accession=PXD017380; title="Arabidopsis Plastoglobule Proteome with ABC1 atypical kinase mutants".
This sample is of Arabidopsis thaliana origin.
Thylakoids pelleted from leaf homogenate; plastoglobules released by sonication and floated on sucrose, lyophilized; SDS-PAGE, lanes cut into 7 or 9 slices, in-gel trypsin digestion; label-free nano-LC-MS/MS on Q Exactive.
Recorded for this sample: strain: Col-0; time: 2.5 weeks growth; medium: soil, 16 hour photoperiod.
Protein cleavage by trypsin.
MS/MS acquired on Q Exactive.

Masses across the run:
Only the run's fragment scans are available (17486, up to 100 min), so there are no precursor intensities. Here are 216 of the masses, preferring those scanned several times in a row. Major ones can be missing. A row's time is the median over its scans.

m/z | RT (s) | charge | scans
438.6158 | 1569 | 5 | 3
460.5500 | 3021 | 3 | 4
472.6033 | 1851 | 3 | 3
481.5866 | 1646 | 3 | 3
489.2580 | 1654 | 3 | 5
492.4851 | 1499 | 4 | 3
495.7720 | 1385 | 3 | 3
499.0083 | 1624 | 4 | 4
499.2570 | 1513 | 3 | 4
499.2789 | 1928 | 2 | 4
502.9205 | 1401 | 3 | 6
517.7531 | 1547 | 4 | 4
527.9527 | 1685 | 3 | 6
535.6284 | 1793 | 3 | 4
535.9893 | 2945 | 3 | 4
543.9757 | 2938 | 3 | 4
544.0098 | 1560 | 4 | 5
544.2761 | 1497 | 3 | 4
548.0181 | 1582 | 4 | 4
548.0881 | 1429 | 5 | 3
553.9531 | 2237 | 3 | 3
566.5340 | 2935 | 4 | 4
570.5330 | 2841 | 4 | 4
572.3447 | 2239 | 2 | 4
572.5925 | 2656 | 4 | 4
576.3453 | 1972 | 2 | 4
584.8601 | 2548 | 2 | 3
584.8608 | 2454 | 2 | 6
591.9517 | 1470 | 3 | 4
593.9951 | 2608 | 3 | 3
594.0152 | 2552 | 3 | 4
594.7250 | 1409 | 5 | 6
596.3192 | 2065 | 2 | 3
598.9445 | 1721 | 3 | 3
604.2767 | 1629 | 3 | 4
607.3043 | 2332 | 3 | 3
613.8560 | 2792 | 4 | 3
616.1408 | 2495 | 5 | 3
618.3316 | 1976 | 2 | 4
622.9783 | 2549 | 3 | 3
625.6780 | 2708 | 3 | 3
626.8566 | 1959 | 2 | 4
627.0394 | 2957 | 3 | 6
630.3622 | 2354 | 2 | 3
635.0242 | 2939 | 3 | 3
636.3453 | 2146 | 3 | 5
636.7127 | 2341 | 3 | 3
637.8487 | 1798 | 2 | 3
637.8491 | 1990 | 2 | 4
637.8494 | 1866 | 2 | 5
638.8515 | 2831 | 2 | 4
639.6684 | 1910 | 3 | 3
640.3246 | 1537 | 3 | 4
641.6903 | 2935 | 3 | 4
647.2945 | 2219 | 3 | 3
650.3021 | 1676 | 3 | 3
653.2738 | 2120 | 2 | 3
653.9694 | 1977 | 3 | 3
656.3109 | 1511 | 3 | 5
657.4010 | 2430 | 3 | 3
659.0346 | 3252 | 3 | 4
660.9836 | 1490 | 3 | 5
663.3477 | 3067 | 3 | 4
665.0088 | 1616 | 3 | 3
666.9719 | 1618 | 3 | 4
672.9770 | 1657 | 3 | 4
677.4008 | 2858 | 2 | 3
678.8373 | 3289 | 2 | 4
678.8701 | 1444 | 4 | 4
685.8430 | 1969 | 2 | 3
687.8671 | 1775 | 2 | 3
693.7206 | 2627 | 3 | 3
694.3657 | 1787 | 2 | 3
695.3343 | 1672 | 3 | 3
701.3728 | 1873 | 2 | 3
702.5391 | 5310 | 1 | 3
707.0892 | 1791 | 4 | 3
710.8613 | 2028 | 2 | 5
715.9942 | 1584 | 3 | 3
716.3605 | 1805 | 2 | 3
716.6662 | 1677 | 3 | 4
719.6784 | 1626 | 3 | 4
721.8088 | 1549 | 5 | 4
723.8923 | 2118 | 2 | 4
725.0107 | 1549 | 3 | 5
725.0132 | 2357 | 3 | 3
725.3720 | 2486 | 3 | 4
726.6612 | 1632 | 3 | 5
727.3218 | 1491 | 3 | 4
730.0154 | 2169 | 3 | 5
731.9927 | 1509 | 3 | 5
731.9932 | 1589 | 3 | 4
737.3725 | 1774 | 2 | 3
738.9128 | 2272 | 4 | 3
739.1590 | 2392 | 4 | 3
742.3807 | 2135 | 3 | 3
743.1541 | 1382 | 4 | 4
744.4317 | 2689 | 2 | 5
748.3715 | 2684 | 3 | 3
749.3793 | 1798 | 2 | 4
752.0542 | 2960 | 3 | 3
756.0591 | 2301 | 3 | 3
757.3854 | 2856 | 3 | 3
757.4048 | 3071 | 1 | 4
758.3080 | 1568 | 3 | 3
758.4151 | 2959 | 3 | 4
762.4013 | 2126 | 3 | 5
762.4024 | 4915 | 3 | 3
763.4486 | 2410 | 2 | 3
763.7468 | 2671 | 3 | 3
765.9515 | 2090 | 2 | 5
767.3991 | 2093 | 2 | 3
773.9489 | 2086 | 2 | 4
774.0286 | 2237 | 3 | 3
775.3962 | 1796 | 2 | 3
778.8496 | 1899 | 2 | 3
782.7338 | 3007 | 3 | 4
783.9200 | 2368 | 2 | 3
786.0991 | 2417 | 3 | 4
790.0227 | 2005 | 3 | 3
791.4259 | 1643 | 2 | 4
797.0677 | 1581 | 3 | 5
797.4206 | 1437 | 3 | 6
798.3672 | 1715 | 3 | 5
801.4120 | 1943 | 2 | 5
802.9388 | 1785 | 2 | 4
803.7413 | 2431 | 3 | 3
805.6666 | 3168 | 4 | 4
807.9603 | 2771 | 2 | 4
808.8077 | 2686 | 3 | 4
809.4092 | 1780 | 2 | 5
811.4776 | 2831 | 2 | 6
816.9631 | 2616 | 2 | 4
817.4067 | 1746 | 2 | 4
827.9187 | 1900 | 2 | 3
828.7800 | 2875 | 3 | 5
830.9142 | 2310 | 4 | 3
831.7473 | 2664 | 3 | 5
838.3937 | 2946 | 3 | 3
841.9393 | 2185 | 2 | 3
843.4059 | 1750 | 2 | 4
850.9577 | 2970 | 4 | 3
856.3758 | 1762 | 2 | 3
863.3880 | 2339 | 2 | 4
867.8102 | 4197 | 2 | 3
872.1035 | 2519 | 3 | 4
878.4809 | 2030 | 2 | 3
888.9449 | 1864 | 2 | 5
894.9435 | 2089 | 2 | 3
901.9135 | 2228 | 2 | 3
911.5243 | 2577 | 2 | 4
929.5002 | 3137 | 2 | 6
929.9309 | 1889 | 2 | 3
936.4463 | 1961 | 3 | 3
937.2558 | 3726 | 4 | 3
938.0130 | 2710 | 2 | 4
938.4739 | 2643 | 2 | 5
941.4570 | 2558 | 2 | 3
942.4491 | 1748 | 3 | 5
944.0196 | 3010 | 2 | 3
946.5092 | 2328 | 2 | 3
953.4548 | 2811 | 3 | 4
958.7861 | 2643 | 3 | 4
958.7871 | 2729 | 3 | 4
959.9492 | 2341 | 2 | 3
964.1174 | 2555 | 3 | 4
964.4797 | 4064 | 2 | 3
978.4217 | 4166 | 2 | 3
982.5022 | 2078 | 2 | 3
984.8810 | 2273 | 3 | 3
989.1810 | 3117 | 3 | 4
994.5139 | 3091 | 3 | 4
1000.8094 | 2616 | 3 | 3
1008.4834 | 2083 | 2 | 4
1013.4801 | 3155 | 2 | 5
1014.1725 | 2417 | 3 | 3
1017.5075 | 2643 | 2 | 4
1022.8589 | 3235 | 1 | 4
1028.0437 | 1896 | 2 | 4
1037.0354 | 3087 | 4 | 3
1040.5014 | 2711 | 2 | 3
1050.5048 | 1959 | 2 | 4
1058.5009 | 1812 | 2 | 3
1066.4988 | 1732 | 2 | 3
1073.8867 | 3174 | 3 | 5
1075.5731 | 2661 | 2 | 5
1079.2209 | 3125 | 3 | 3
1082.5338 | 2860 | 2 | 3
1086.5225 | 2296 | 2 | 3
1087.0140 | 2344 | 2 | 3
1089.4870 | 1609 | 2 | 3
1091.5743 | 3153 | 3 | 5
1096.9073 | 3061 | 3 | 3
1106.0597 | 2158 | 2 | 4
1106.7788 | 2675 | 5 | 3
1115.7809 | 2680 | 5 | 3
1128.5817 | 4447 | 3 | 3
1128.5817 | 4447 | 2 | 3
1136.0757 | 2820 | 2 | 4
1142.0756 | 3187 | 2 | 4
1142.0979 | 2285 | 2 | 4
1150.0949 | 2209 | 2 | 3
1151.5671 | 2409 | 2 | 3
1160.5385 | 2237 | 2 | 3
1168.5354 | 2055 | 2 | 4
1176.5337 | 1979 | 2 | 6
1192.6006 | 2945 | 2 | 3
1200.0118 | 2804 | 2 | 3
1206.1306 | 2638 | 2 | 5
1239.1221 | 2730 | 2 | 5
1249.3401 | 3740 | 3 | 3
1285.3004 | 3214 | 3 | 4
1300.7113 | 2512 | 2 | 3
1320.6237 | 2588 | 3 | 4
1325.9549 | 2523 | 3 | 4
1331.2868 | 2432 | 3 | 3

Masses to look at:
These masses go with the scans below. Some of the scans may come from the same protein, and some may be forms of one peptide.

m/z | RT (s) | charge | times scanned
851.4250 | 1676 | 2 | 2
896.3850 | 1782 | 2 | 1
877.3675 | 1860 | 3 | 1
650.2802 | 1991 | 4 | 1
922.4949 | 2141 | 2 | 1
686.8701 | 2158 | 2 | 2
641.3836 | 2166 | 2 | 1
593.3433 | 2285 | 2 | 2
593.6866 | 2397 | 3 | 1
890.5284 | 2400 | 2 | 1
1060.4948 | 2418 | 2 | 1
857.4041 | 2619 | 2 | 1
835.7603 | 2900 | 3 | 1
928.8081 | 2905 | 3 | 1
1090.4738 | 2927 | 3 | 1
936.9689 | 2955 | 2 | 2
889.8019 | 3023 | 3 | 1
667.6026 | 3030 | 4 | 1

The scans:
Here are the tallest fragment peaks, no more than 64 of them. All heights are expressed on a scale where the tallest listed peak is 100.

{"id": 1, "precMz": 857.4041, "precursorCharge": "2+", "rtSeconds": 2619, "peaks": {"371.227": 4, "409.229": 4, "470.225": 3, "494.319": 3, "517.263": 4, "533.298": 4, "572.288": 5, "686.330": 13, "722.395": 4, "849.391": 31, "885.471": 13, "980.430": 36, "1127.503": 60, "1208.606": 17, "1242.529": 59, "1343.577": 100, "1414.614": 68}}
Plausible peptides: {"VSLATDFMYNYFSR": "near certain"}
Protein: Mitochondrial import receptor subunit TOM40-1 (TOM40-1, Q9LHE5)
Interpreted peaks:
371.227 → b4
572.288 → y4
686.330 → y5
849.391 → y6
980.430 → y7
1127.503 → y8
1242.529 → y9
1343.577 → y10
1414.614 → y11

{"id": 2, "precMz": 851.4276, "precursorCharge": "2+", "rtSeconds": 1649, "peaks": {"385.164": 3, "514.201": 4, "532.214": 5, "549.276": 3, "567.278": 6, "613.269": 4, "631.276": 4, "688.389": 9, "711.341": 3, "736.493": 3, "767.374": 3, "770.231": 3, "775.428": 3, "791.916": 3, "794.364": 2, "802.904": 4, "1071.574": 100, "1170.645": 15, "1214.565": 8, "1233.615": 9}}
Plausible peptides: {"M(+15.99)GPTEVPAQSPETTIK": "very likely"}
Protein: Mitochondrial import receptor subunit TOM40-1 (TOM40-1, Q9LHE5)
Interpreted peaks:
385.164 → b4-H2O
514.201 → b5-H2O
532.214 → b5
567.278 → b6-CH4SO
613.269 → b6-H2O
631.276 → b6
688.389 → y6
775.428 → y7
1071.574 → y10
1170.645 → y11

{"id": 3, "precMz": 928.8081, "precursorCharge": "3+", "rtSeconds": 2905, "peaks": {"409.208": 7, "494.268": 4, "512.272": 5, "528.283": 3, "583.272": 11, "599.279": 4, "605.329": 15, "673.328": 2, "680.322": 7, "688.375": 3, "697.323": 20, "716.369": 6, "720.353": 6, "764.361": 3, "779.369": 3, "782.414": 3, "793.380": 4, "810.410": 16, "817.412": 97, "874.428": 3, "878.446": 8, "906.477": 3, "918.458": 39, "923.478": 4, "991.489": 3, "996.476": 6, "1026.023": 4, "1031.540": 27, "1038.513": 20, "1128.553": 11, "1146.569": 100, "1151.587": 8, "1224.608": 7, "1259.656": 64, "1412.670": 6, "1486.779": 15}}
Plausible peptides: {"ELVSTWPEDLQNLIDLTPDETISR": "very likely"}
Protein: CTF2A (Q9ZSN8)
Interpreted peaks:
409.208 → y7++
512.272 → b5-H2O
583.272 → PEDLQ internal
605.329 → y5
697.323 → PEDLQN internal
716.369 → b6
720.353 → y6
817.412 → y7
918.458 → y8
1026.023 → y18-H2O++
1031.540 → y9
1128.553 → y10-H2O
1146.569 → y10
1259.656 → y11
1412.670 → b12
1486.779 → y13

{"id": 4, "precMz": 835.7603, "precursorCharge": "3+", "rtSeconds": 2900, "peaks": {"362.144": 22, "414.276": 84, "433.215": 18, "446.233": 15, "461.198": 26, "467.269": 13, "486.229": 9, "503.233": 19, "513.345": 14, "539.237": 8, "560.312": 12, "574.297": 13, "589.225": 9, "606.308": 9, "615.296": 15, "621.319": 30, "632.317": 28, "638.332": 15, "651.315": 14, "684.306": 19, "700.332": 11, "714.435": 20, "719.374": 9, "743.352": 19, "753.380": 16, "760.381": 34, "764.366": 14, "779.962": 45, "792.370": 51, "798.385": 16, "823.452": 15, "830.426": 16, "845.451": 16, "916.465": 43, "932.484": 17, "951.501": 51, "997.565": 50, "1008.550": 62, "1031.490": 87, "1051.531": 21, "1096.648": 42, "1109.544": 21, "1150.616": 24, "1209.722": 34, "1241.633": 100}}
Plausible peptides: {"LAFGDFFPGVVNPLDGVQWNQGK": "very likely"}
Protein: Endoplasmic reticulum vesicle transporter protein (At1g22200, A0A178WAG4)
Interpreted peaks:
446.233 → y4
615.296 → y5-NH3
621.319 → y11++
632.317 → y5
651.315 → b6
743.352 → y6-NH3
760.381 → y6
798.385 → b7
845.451 → y16-H2O++
916.465 → y8
1031.490 → y9
1051.531 → b10
1241.633 → y11

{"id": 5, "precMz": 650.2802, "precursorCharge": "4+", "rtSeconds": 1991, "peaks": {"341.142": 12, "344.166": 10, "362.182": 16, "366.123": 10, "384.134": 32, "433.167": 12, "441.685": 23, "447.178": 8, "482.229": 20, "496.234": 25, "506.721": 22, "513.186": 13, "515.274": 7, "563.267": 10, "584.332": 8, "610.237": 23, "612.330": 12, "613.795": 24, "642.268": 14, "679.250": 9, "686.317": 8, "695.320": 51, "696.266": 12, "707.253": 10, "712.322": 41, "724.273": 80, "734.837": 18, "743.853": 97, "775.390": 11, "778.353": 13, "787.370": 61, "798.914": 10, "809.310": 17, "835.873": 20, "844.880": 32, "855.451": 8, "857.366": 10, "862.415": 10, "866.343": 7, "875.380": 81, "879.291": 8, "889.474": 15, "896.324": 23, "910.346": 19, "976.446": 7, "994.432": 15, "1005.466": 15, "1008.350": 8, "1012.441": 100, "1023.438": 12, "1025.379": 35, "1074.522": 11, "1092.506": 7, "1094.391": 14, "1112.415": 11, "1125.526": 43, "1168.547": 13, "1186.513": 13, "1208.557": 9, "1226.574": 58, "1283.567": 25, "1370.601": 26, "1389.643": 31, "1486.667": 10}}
Plausible peptides: {"MDHPENWDSPYTLHYTEYDGK": "near certain"}
Protein: Geranylgeranyl diphosphate reductase, chloroplastic (CHLP, Q9CA67)
Interpreted peaks:
366.123 → b3-H2O
384.134 → b3
482.229 → y4
496.234 → y12+++
506.721 → y8++
513.186 → b8++
563.267 → y9++
610.237 → b5
613.795 → y10++
686.317 → y11-H2O++
695.320 → y11++
707.253 → b6-NH3
712.322 → y6
724.273 → b6
734.837 → y12-H2O++
743.853 → y12++
778.353 → y13-H2O++
787.370 → y13++
835.873 → y14-H2O++
844.880 → y14++
857.366 → y7-H2O
875.380 → y7
910.346 → b7
994.432 → b16++
1008.350 → b8-NH3
1012.441 → y8
1025.379 → b8
1094.391 → b9-H2O
1112.415 → b9
1125.526 → y9
1208.557 → y10-H2O
1226.574 → y10
1389.643 → y11
1486.667 → y12

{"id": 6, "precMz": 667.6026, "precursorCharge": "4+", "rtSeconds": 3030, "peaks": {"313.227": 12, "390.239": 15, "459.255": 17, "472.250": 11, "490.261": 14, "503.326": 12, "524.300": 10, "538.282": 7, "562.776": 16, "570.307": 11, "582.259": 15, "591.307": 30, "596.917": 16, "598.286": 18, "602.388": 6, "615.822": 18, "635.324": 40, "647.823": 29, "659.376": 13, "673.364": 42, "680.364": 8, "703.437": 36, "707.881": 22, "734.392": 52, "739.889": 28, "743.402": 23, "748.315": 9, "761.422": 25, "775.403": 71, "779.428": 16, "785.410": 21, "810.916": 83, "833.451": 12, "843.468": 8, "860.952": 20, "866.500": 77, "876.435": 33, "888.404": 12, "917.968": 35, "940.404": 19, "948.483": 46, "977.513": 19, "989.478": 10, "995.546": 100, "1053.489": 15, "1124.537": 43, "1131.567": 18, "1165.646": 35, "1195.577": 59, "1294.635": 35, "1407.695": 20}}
Plausible peptides: {"FQPVYVVDVAAAIVAALKDDGSSM(+15.99)GK": "near certain"}
Protein: NADH dehydrogenase [ubiquinone] 1 alpha subcomplex subunit 9, mitochondrial (At2g20360, Q9SK66)
Interpreted peaks:
313.227 → ALK internal
472.250 → b4
562.776 → y11++
582.259 → y6
598.286 → y12++
615.822 → y13-CH4SO++
635.324 → b5
647.823 → y13++
707.881 → y15-CH4SO++
734.392 → b6
739.889 → y15++
743.402 → y16-CH4SO++
748.315 → y8-CH4SO
775.403 → y16++
810.916 → y17++
833.451 → b7
917.968 → y19++
940.404 → y9
948.483 → b8
1053.489 → y10
1124.537 → y11
1131.567 → y12-CH4SO
1195.577 → y12
1294.635 → y13
1407.695 → y14

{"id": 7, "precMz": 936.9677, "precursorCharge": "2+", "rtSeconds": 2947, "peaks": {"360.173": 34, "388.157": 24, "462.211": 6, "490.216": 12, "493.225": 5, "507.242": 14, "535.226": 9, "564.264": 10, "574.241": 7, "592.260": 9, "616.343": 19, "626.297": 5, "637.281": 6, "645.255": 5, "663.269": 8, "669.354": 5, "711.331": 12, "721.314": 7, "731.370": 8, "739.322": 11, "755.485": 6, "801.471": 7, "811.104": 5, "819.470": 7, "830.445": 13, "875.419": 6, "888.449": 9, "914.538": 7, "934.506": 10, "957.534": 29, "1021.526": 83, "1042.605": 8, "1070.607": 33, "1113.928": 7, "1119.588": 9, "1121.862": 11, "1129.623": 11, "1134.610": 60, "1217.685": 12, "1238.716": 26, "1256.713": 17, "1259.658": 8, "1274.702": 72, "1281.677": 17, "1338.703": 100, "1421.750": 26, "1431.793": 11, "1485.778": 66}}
Plausible peptides: {"SGGWFGFISDAM(+15.99)ELVLK": "very likely"}
Protein: Inner membrane protein ALBINO3, chloroplastic (ALB3, Q8LBP4)
Interpreted peaks:
388.157 → b4
535.226 → b5
574.241 → b6-H2O
592.260 → b6
711.331 → a7
721.314 → b7-H2O
739.322 → b7
819.470 → y7
934.506 → y8
957.534 → y9-CH4SO
1021.526 → y9
1070.607 → y10-CH4SO
1134.610 → y10
1217.685 → y11-CH4SO
1274.702 → y12-CH4SO
1281.677 → y11
1338.703 → y12
1485.778 → y13

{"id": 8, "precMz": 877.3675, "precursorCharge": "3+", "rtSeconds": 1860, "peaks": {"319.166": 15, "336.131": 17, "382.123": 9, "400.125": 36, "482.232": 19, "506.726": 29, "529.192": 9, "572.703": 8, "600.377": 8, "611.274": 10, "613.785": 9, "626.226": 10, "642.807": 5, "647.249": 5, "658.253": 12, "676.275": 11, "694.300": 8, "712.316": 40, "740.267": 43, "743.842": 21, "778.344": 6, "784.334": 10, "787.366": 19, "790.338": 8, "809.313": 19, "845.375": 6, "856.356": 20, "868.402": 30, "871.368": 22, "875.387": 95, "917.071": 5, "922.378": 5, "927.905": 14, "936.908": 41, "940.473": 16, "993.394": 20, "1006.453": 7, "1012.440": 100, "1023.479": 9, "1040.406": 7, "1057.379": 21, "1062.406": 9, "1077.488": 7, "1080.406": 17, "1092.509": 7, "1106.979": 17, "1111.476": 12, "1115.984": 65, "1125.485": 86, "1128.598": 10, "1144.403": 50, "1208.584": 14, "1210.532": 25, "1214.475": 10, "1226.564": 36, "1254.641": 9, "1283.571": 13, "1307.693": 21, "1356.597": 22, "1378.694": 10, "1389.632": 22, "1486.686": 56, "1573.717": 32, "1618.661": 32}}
Against scan 5, the neutral mass is about 31.99 Da heavier. The peaks in common include that scan's y8, y8++, y10, y10++, y11, y12, y12++ and y13++. Moved by the same mass, divided by the ion's charge: scan 5's b8 to 1057.379, b8++ to 529.192, b9 to 1144.403.
Plausible peptides: {"M(+15.99)DHPENW(+15.99)DSPYTLHYTEYDGK": "toss-up", "MDH(+15.99)PENW(+15.99)DSPYTLHYTEYDGK": "long shot"}
Protein: Geranylgeranyl diphosphate reductase, chloroplastic (CHLP, Q9CA67), if the peptide is right
Interpreted peaks for the leading candidate:
319.166 → y3
336.131 → b3-CH4SO
382.123 → b3-H2O
400.125 → b3
482.232 → y4
506.726 → y8++
529.192 → b8++
572.703 → b9++
611.274 → y5
613.785 → y10++
626.226 → b5
658.253 → PENW(+15.99)D internal
676.275 → b6-CH4SO
694.300 → y6-H2O
712.316 → y6
740.267 → b6
743.842 → y12++
778.344 → y13-H2O++
787.366 → y13++
871.368 → prec-H2O+++
875.387 → y7
936.908 → y15-H2O++
1012.440 → y8
1057.379 → b8
1080.406 → b9-CH4SO
1106.979 → y18-H2O++
1115.984 → y18++
1144.403 → b9
1226.564 → y10
1389.632 → y11
1486.686 → y12
1573.717 → y13
1618.661 → b13

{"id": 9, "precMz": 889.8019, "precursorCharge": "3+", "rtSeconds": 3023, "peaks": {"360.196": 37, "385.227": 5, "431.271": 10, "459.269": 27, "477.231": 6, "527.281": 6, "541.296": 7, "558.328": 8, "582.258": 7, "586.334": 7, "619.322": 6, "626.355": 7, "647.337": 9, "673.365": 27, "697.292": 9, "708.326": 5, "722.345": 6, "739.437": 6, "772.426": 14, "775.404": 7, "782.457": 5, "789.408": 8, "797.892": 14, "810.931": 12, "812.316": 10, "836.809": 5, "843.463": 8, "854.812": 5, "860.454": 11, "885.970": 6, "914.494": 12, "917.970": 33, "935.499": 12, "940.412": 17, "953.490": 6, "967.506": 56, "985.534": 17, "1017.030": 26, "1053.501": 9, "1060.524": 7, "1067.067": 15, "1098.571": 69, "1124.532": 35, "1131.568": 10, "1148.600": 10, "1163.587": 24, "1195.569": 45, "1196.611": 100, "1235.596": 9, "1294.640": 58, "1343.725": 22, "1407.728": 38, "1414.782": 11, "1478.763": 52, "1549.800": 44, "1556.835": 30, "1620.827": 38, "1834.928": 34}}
Same neutral mass as scan 6, in a different charge state and at about the same time. Shared peaks include that scan's y9, y10, y11, y12, y13, y16++, y17++ and y19++.
Plausible peptides: {"FQPVYVVDVAAAIVAALKDDGSSM(+15.99)GK": "near certain"}
Protein: NADH dehydrogenase [ubiquinone] 1 alpha subcomplex subunit 9, mitochondrial (At2g20360, Q9SK66)
Interpreted peaks:
360.196 → PVY internal
558.328 → PVYVV internal
582.258 → y6
673.365 → PVYVVD internal
697.292 → y7
775.404 → y16++
810.931 → y17++
812.316 → y8
860.454 → y18++
885.970 → y19-CH4SO++
917.970 → y19++
940.412 → y9
967.506 → y20++
1017.030 → y21++
1053.501 → y10
1098.571 → y22++
1124.532 → y11
1131.568 → y12-CH4SO
1195.569 → y12
1294.640 → y13
1343.725 → y14-CH4SO
1407.728 → y14
1478.763 → y15
1549.800 → y16
1556.835 → y17-CH4SO
1620.827 → y17
1834.928 → y19

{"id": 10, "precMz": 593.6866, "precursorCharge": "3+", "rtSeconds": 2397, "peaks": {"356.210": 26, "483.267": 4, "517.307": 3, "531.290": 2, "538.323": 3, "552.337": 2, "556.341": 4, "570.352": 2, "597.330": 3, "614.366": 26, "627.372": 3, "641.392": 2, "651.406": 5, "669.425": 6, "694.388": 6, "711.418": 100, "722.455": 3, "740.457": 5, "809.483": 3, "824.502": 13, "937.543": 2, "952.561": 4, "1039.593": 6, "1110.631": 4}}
Plausible peptides: {"VLLETLASQLPPQTIR": "near certain"}
Protein: CTF2A (Q9ZSN8)
Interpreted peaks:
356.210 → y6++
517.307 → y4
538.323 → b5-H2O
556.341 → b5
614.366 → y5
651.406 → b6-H2O
669.425 → b6
694.388 → y6-NH3
711.418 → y6
722.455 → b7-H2O
740.457 → b7
809.483 → b8-H2O
824.502 → y7
937.543 → b9-H2O
952.561 → y8
1039.593 → y9
1110.631 → y10

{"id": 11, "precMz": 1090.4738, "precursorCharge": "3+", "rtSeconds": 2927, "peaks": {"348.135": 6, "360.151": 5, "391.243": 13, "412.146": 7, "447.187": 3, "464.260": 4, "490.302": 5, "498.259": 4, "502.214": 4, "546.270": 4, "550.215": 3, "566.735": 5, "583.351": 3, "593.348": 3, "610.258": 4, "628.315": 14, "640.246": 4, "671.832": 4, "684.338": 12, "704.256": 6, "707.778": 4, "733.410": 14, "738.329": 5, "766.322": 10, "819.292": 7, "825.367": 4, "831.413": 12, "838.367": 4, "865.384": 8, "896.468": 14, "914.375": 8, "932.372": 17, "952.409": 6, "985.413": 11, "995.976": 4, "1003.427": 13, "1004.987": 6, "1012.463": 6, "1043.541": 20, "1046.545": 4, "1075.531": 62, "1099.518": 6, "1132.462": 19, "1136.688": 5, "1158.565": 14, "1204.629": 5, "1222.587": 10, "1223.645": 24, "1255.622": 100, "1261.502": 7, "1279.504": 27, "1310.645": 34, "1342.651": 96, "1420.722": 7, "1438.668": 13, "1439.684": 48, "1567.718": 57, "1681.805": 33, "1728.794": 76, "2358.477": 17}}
Plausible peptides: {"M(+15.99)TYYEDLAEM(+15.99)YVGDDVSPDFYGWVFPK": "near certain"}
Protein: Geranylgeranyl diphosphate reductase, chloroplastic (CHLP, Q9CA67)
Interpreted peaks:
391.243 → y3
412.146 → b3
447.187 → SPDF internal
490.302 → y4
628.315 → y10++
671.832 → y11++
704.256 → b5
733.410 → y6
766.322 → PDFYGW internal
819.292 → b6
896.468 → y7
914.375 → b7-H2O
932.372 → b7
985.413 → b8-H2O
995.976 → y17++
1003.427 → b8
1043.541 → y8
1132.462 → b9
1158.565 → y9
1255.622 → y10
1261.502 → b10-H2O
1279.504 → b10
1342.651 → y11
1728.794 → y15

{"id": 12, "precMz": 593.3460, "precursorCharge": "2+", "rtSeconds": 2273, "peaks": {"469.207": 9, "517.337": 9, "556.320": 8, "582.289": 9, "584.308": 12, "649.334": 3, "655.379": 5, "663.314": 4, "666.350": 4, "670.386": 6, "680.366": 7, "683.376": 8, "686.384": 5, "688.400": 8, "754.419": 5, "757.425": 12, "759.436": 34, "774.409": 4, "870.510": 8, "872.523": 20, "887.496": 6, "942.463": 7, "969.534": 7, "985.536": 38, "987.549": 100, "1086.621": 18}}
Plausible peptides: {"VVDLIDDRIK": "near certain"}
Protein: Wall-associated receptor kinase-like (C24_LOCUS1659, A0A5S9UQ81)
Interpreted peaks:
759.436 → y6
872.523 → y7
969.534 → y8-H2O
987.549 → y8
1086.621 → y9

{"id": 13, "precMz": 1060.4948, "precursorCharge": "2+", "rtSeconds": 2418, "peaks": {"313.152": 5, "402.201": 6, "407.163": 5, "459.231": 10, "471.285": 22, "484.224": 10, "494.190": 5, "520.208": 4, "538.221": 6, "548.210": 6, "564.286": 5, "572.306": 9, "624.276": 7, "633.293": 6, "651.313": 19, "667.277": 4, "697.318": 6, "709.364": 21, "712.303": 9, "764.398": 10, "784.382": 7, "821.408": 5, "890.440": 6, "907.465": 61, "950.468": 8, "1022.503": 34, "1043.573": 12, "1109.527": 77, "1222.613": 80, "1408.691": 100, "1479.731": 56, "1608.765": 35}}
Plausible peptides: unknown

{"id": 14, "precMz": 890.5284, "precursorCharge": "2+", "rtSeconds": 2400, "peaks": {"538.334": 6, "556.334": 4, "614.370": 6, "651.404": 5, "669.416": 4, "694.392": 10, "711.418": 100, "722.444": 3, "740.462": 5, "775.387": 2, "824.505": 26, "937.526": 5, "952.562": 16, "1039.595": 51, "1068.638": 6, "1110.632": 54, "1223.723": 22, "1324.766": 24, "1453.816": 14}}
Plausible peptides: {"VLLETLASQLPPQTIR isolated at M+1": "near certain"}
Protein: CTF2A (Q9ZSN8)
Interpreted peaks:
556.334 → b5
614.370 → y5
651.404 → b6-H2O
669.416 → b6
694.392 → y6-NH3
711.418 → y6
722.444 → b7-H2O
740.462 → b7
824.505 → y7
952.562 → y8
1039.595 → y9
1068.638 → b10
1110.632 → y10
1223.723 → y11
1324.766 → y12
1453.816 → y13

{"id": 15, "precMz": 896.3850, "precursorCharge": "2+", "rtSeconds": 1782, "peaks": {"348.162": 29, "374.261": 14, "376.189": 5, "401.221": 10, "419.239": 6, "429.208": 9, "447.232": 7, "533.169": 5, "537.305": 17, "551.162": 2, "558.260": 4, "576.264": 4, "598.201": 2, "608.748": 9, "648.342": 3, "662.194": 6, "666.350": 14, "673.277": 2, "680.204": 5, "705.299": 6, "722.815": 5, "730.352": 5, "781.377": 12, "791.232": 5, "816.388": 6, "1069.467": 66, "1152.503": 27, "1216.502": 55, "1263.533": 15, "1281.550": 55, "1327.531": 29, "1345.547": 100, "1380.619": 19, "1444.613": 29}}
Plausible peptides: {"EAFVEM(+15.99)C(+71.04)NDEYVQK": "likely"}
Protein: Geranylgeranyl diphosphate reductase, chloroplastic (CHLP, Q9CA67), if the peptide is right
Interpreted peaks:
348.162 → b3
376.189 → FVE internal
447.232 → b4
533.169 → C(+71.04)NDE internal
537.305 → y4
551.162 → M(+15.99)C(+71.04)ND internal
558.260 → b5-H2O
576.264 → b5
608.748 → y9++
648.342 → y5-H2O
666.350 → y5
673.277 → y10++
705.299 → b6-H2O
722.815 → y11++
781.377 → y6
1069.467 → y8
1152.503 → y9-CH4SO
1216.502 → y9
1281.550 → y10-CH4SO
1327.531 → y10-H2O
1345.547 → y10
1380.619 → y11-CH4SO
1444.613 → y11

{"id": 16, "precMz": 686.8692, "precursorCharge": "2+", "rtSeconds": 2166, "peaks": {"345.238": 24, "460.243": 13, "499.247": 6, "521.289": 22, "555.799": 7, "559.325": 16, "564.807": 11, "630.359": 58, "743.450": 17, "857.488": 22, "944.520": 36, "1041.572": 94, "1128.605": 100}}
Plausible peptides: {"MISPSNIAVDIGR": "near certain"}
Protein: Geranylgeranyl diphosphate reductase, chloroplastic (CHLP, Q9CA67)
Interpreted peaks:
521.289 → y10++
555.799 → y11-H2O++
559.325 → y5
564.807 → y11++
630.359 → y6
743.450 → y7
857.488 → y8
944.520 → y9
1041.572 → y10
1128.605 → y11

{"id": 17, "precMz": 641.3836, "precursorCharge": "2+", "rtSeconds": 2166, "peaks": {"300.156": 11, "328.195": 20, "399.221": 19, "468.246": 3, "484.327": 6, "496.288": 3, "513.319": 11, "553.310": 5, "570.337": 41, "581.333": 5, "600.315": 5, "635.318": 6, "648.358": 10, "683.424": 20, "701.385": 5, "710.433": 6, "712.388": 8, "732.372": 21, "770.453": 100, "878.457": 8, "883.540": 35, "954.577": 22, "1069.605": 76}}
Plausible peptides: {"VLDAISIGPQLR": "near certain"}
Protein: a variant or close relative of CTF2A (Q9ZSN8)
Interpreted peaks:
300.156 → LDA internal
399.221 → b4
496.288 → y4-NH3
513.319 → y4
553.310 → y5-NH3
570.337 → y5
581.333 → b6-H2O
683.424 → y6
770.453 → y7
883.540 → y8
954.577 → y9
1069.605 → y10

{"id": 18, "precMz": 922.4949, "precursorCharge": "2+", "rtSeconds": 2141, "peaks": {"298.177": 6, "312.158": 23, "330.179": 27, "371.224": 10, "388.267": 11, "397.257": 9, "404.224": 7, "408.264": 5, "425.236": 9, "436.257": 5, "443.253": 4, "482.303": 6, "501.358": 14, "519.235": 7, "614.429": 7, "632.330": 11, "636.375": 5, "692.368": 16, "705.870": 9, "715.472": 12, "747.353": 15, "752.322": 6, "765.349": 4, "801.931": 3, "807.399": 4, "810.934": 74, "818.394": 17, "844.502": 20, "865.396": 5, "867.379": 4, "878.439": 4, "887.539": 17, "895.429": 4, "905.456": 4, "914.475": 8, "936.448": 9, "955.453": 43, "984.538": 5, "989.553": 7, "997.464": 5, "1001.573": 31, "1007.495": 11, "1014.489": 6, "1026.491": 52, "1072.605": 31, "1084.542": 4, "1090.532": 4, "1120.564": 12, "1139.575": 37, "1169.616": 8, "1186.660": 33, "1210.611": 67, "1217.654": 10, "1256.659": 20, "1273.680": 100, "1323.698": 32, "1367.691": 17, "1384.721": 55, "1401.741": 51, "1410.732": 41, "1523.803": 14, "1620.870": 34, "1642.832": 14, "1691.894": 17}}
Plausible peptides: {"LESIQSNANGDTLLQLK": "near certain"}
Protein: a variant or close relative of CTF2A (Q9ZSN8)
Interpreted peaks:
312.158 → b3-H2O
425.236 → b4-H2O
443.253 → b4
614.429 → y5
692.368 → y13-H2O++
715.472 → y6
984.538 → y9-NH3
997.464 → b10-NH3
1001.573 → y9
1014.489 → b10
1072.605 → y10
1169.616 → y11-NH3
1186.660 → y11
1256.659 → y12-NH3
1273.680 → y12
1384.721 → y13-NH3
1401.741 → y13

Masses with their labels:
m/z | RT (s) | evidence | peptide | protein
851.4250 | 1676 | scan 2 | M(+15.99)GPTEVPAQSPETTIK | TOM40-1
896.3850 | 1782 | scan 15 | EAFVEM(+15.99)C(+71.04)NDEYVQK (uncertain) | CHLP, if the peptide is right
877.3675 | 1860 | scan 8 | M(+15.99)DHPENW(+15.99)DSPYTLHYTEYDGK (uncertain) | CHLP, if the peptide is right
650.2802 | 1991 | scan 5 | MDHPENWDSPYTLHYTEYDGK | CHLP
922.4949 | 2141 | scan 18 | LESIQSNANGDTLLQLK | a variant or close relative of CTF2A (Q9ZSN8)
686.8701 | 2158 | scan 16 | MISPSNIAVDIGR | CHLP
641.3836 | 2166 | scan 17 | VLDAISIGPQLR | a variant or close relative of CTF2A (Q9ZSN8)
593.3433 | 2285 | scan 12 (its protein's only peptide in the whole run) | VVDLIDDRIK | Wall-associated receptor kinase-like (A0A5S9UQ81) (rests on one peptide)
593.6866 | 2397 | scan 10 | VLLETLASQLPPQTIR | CTF2A (Q9ZSN8)
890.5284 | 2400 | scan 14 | VLLETLASQLPPQTIR isolated at M+1 | CTF2A (Q9ZSN8)
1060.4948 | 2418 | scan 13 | not assigned | -
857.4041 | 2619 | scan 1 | VSLATDFMYNYFSR | TOM40-1
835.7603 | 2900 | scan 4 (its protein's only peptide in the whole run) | LAFGDFFPGVVNPLDGVQWNQGK | Endoplasmic reticulum vesicle transporter protein (A0A178WAG4) (rests on one peptide)
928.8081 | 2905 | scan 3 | ELVSTWPEDLQNLIDLTPDETISR | CTF2A (Q9ZSN8)
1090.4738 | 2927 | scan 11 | M(+15.99)TYYEDLAEM(+15.99)YVGDDVSPDFYGWVFPK | CHLP
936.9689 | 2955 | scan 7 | SGGWFGFISDAM(+15.99)ELVLK | ALB3
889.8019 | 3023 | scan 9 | FQPVYVVDVAAAIVAALKDDGSSM(+15.99)GK | At2g20360
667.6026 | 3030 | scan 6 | FQPVYVVDVAAAIVAALKDDGSSM(+15.99)GK | At2g20360

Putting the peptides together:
- Scans 1 and 2: 2 peptides of Mitochondrial import receptor subunit TOM40-1 (TOM40-1, Q9LHE5). These scans cover residues 73-88 and 233-246 of its 309 residues.
- Scans 3, 10, 14, 17 and 18: 4 peptides of CTF2A (Q9ZSN8) or of its close relatives.
- Scans 5, 11 and 16: 3 peptides of Geranylgeranyl diphosphate reductase, chloroplastic (CHLP, Q9CA67). These scans cover residues 122-134, 173-193 and 244-270 of its 467 residues. Scans 8 and 15 may belong here too.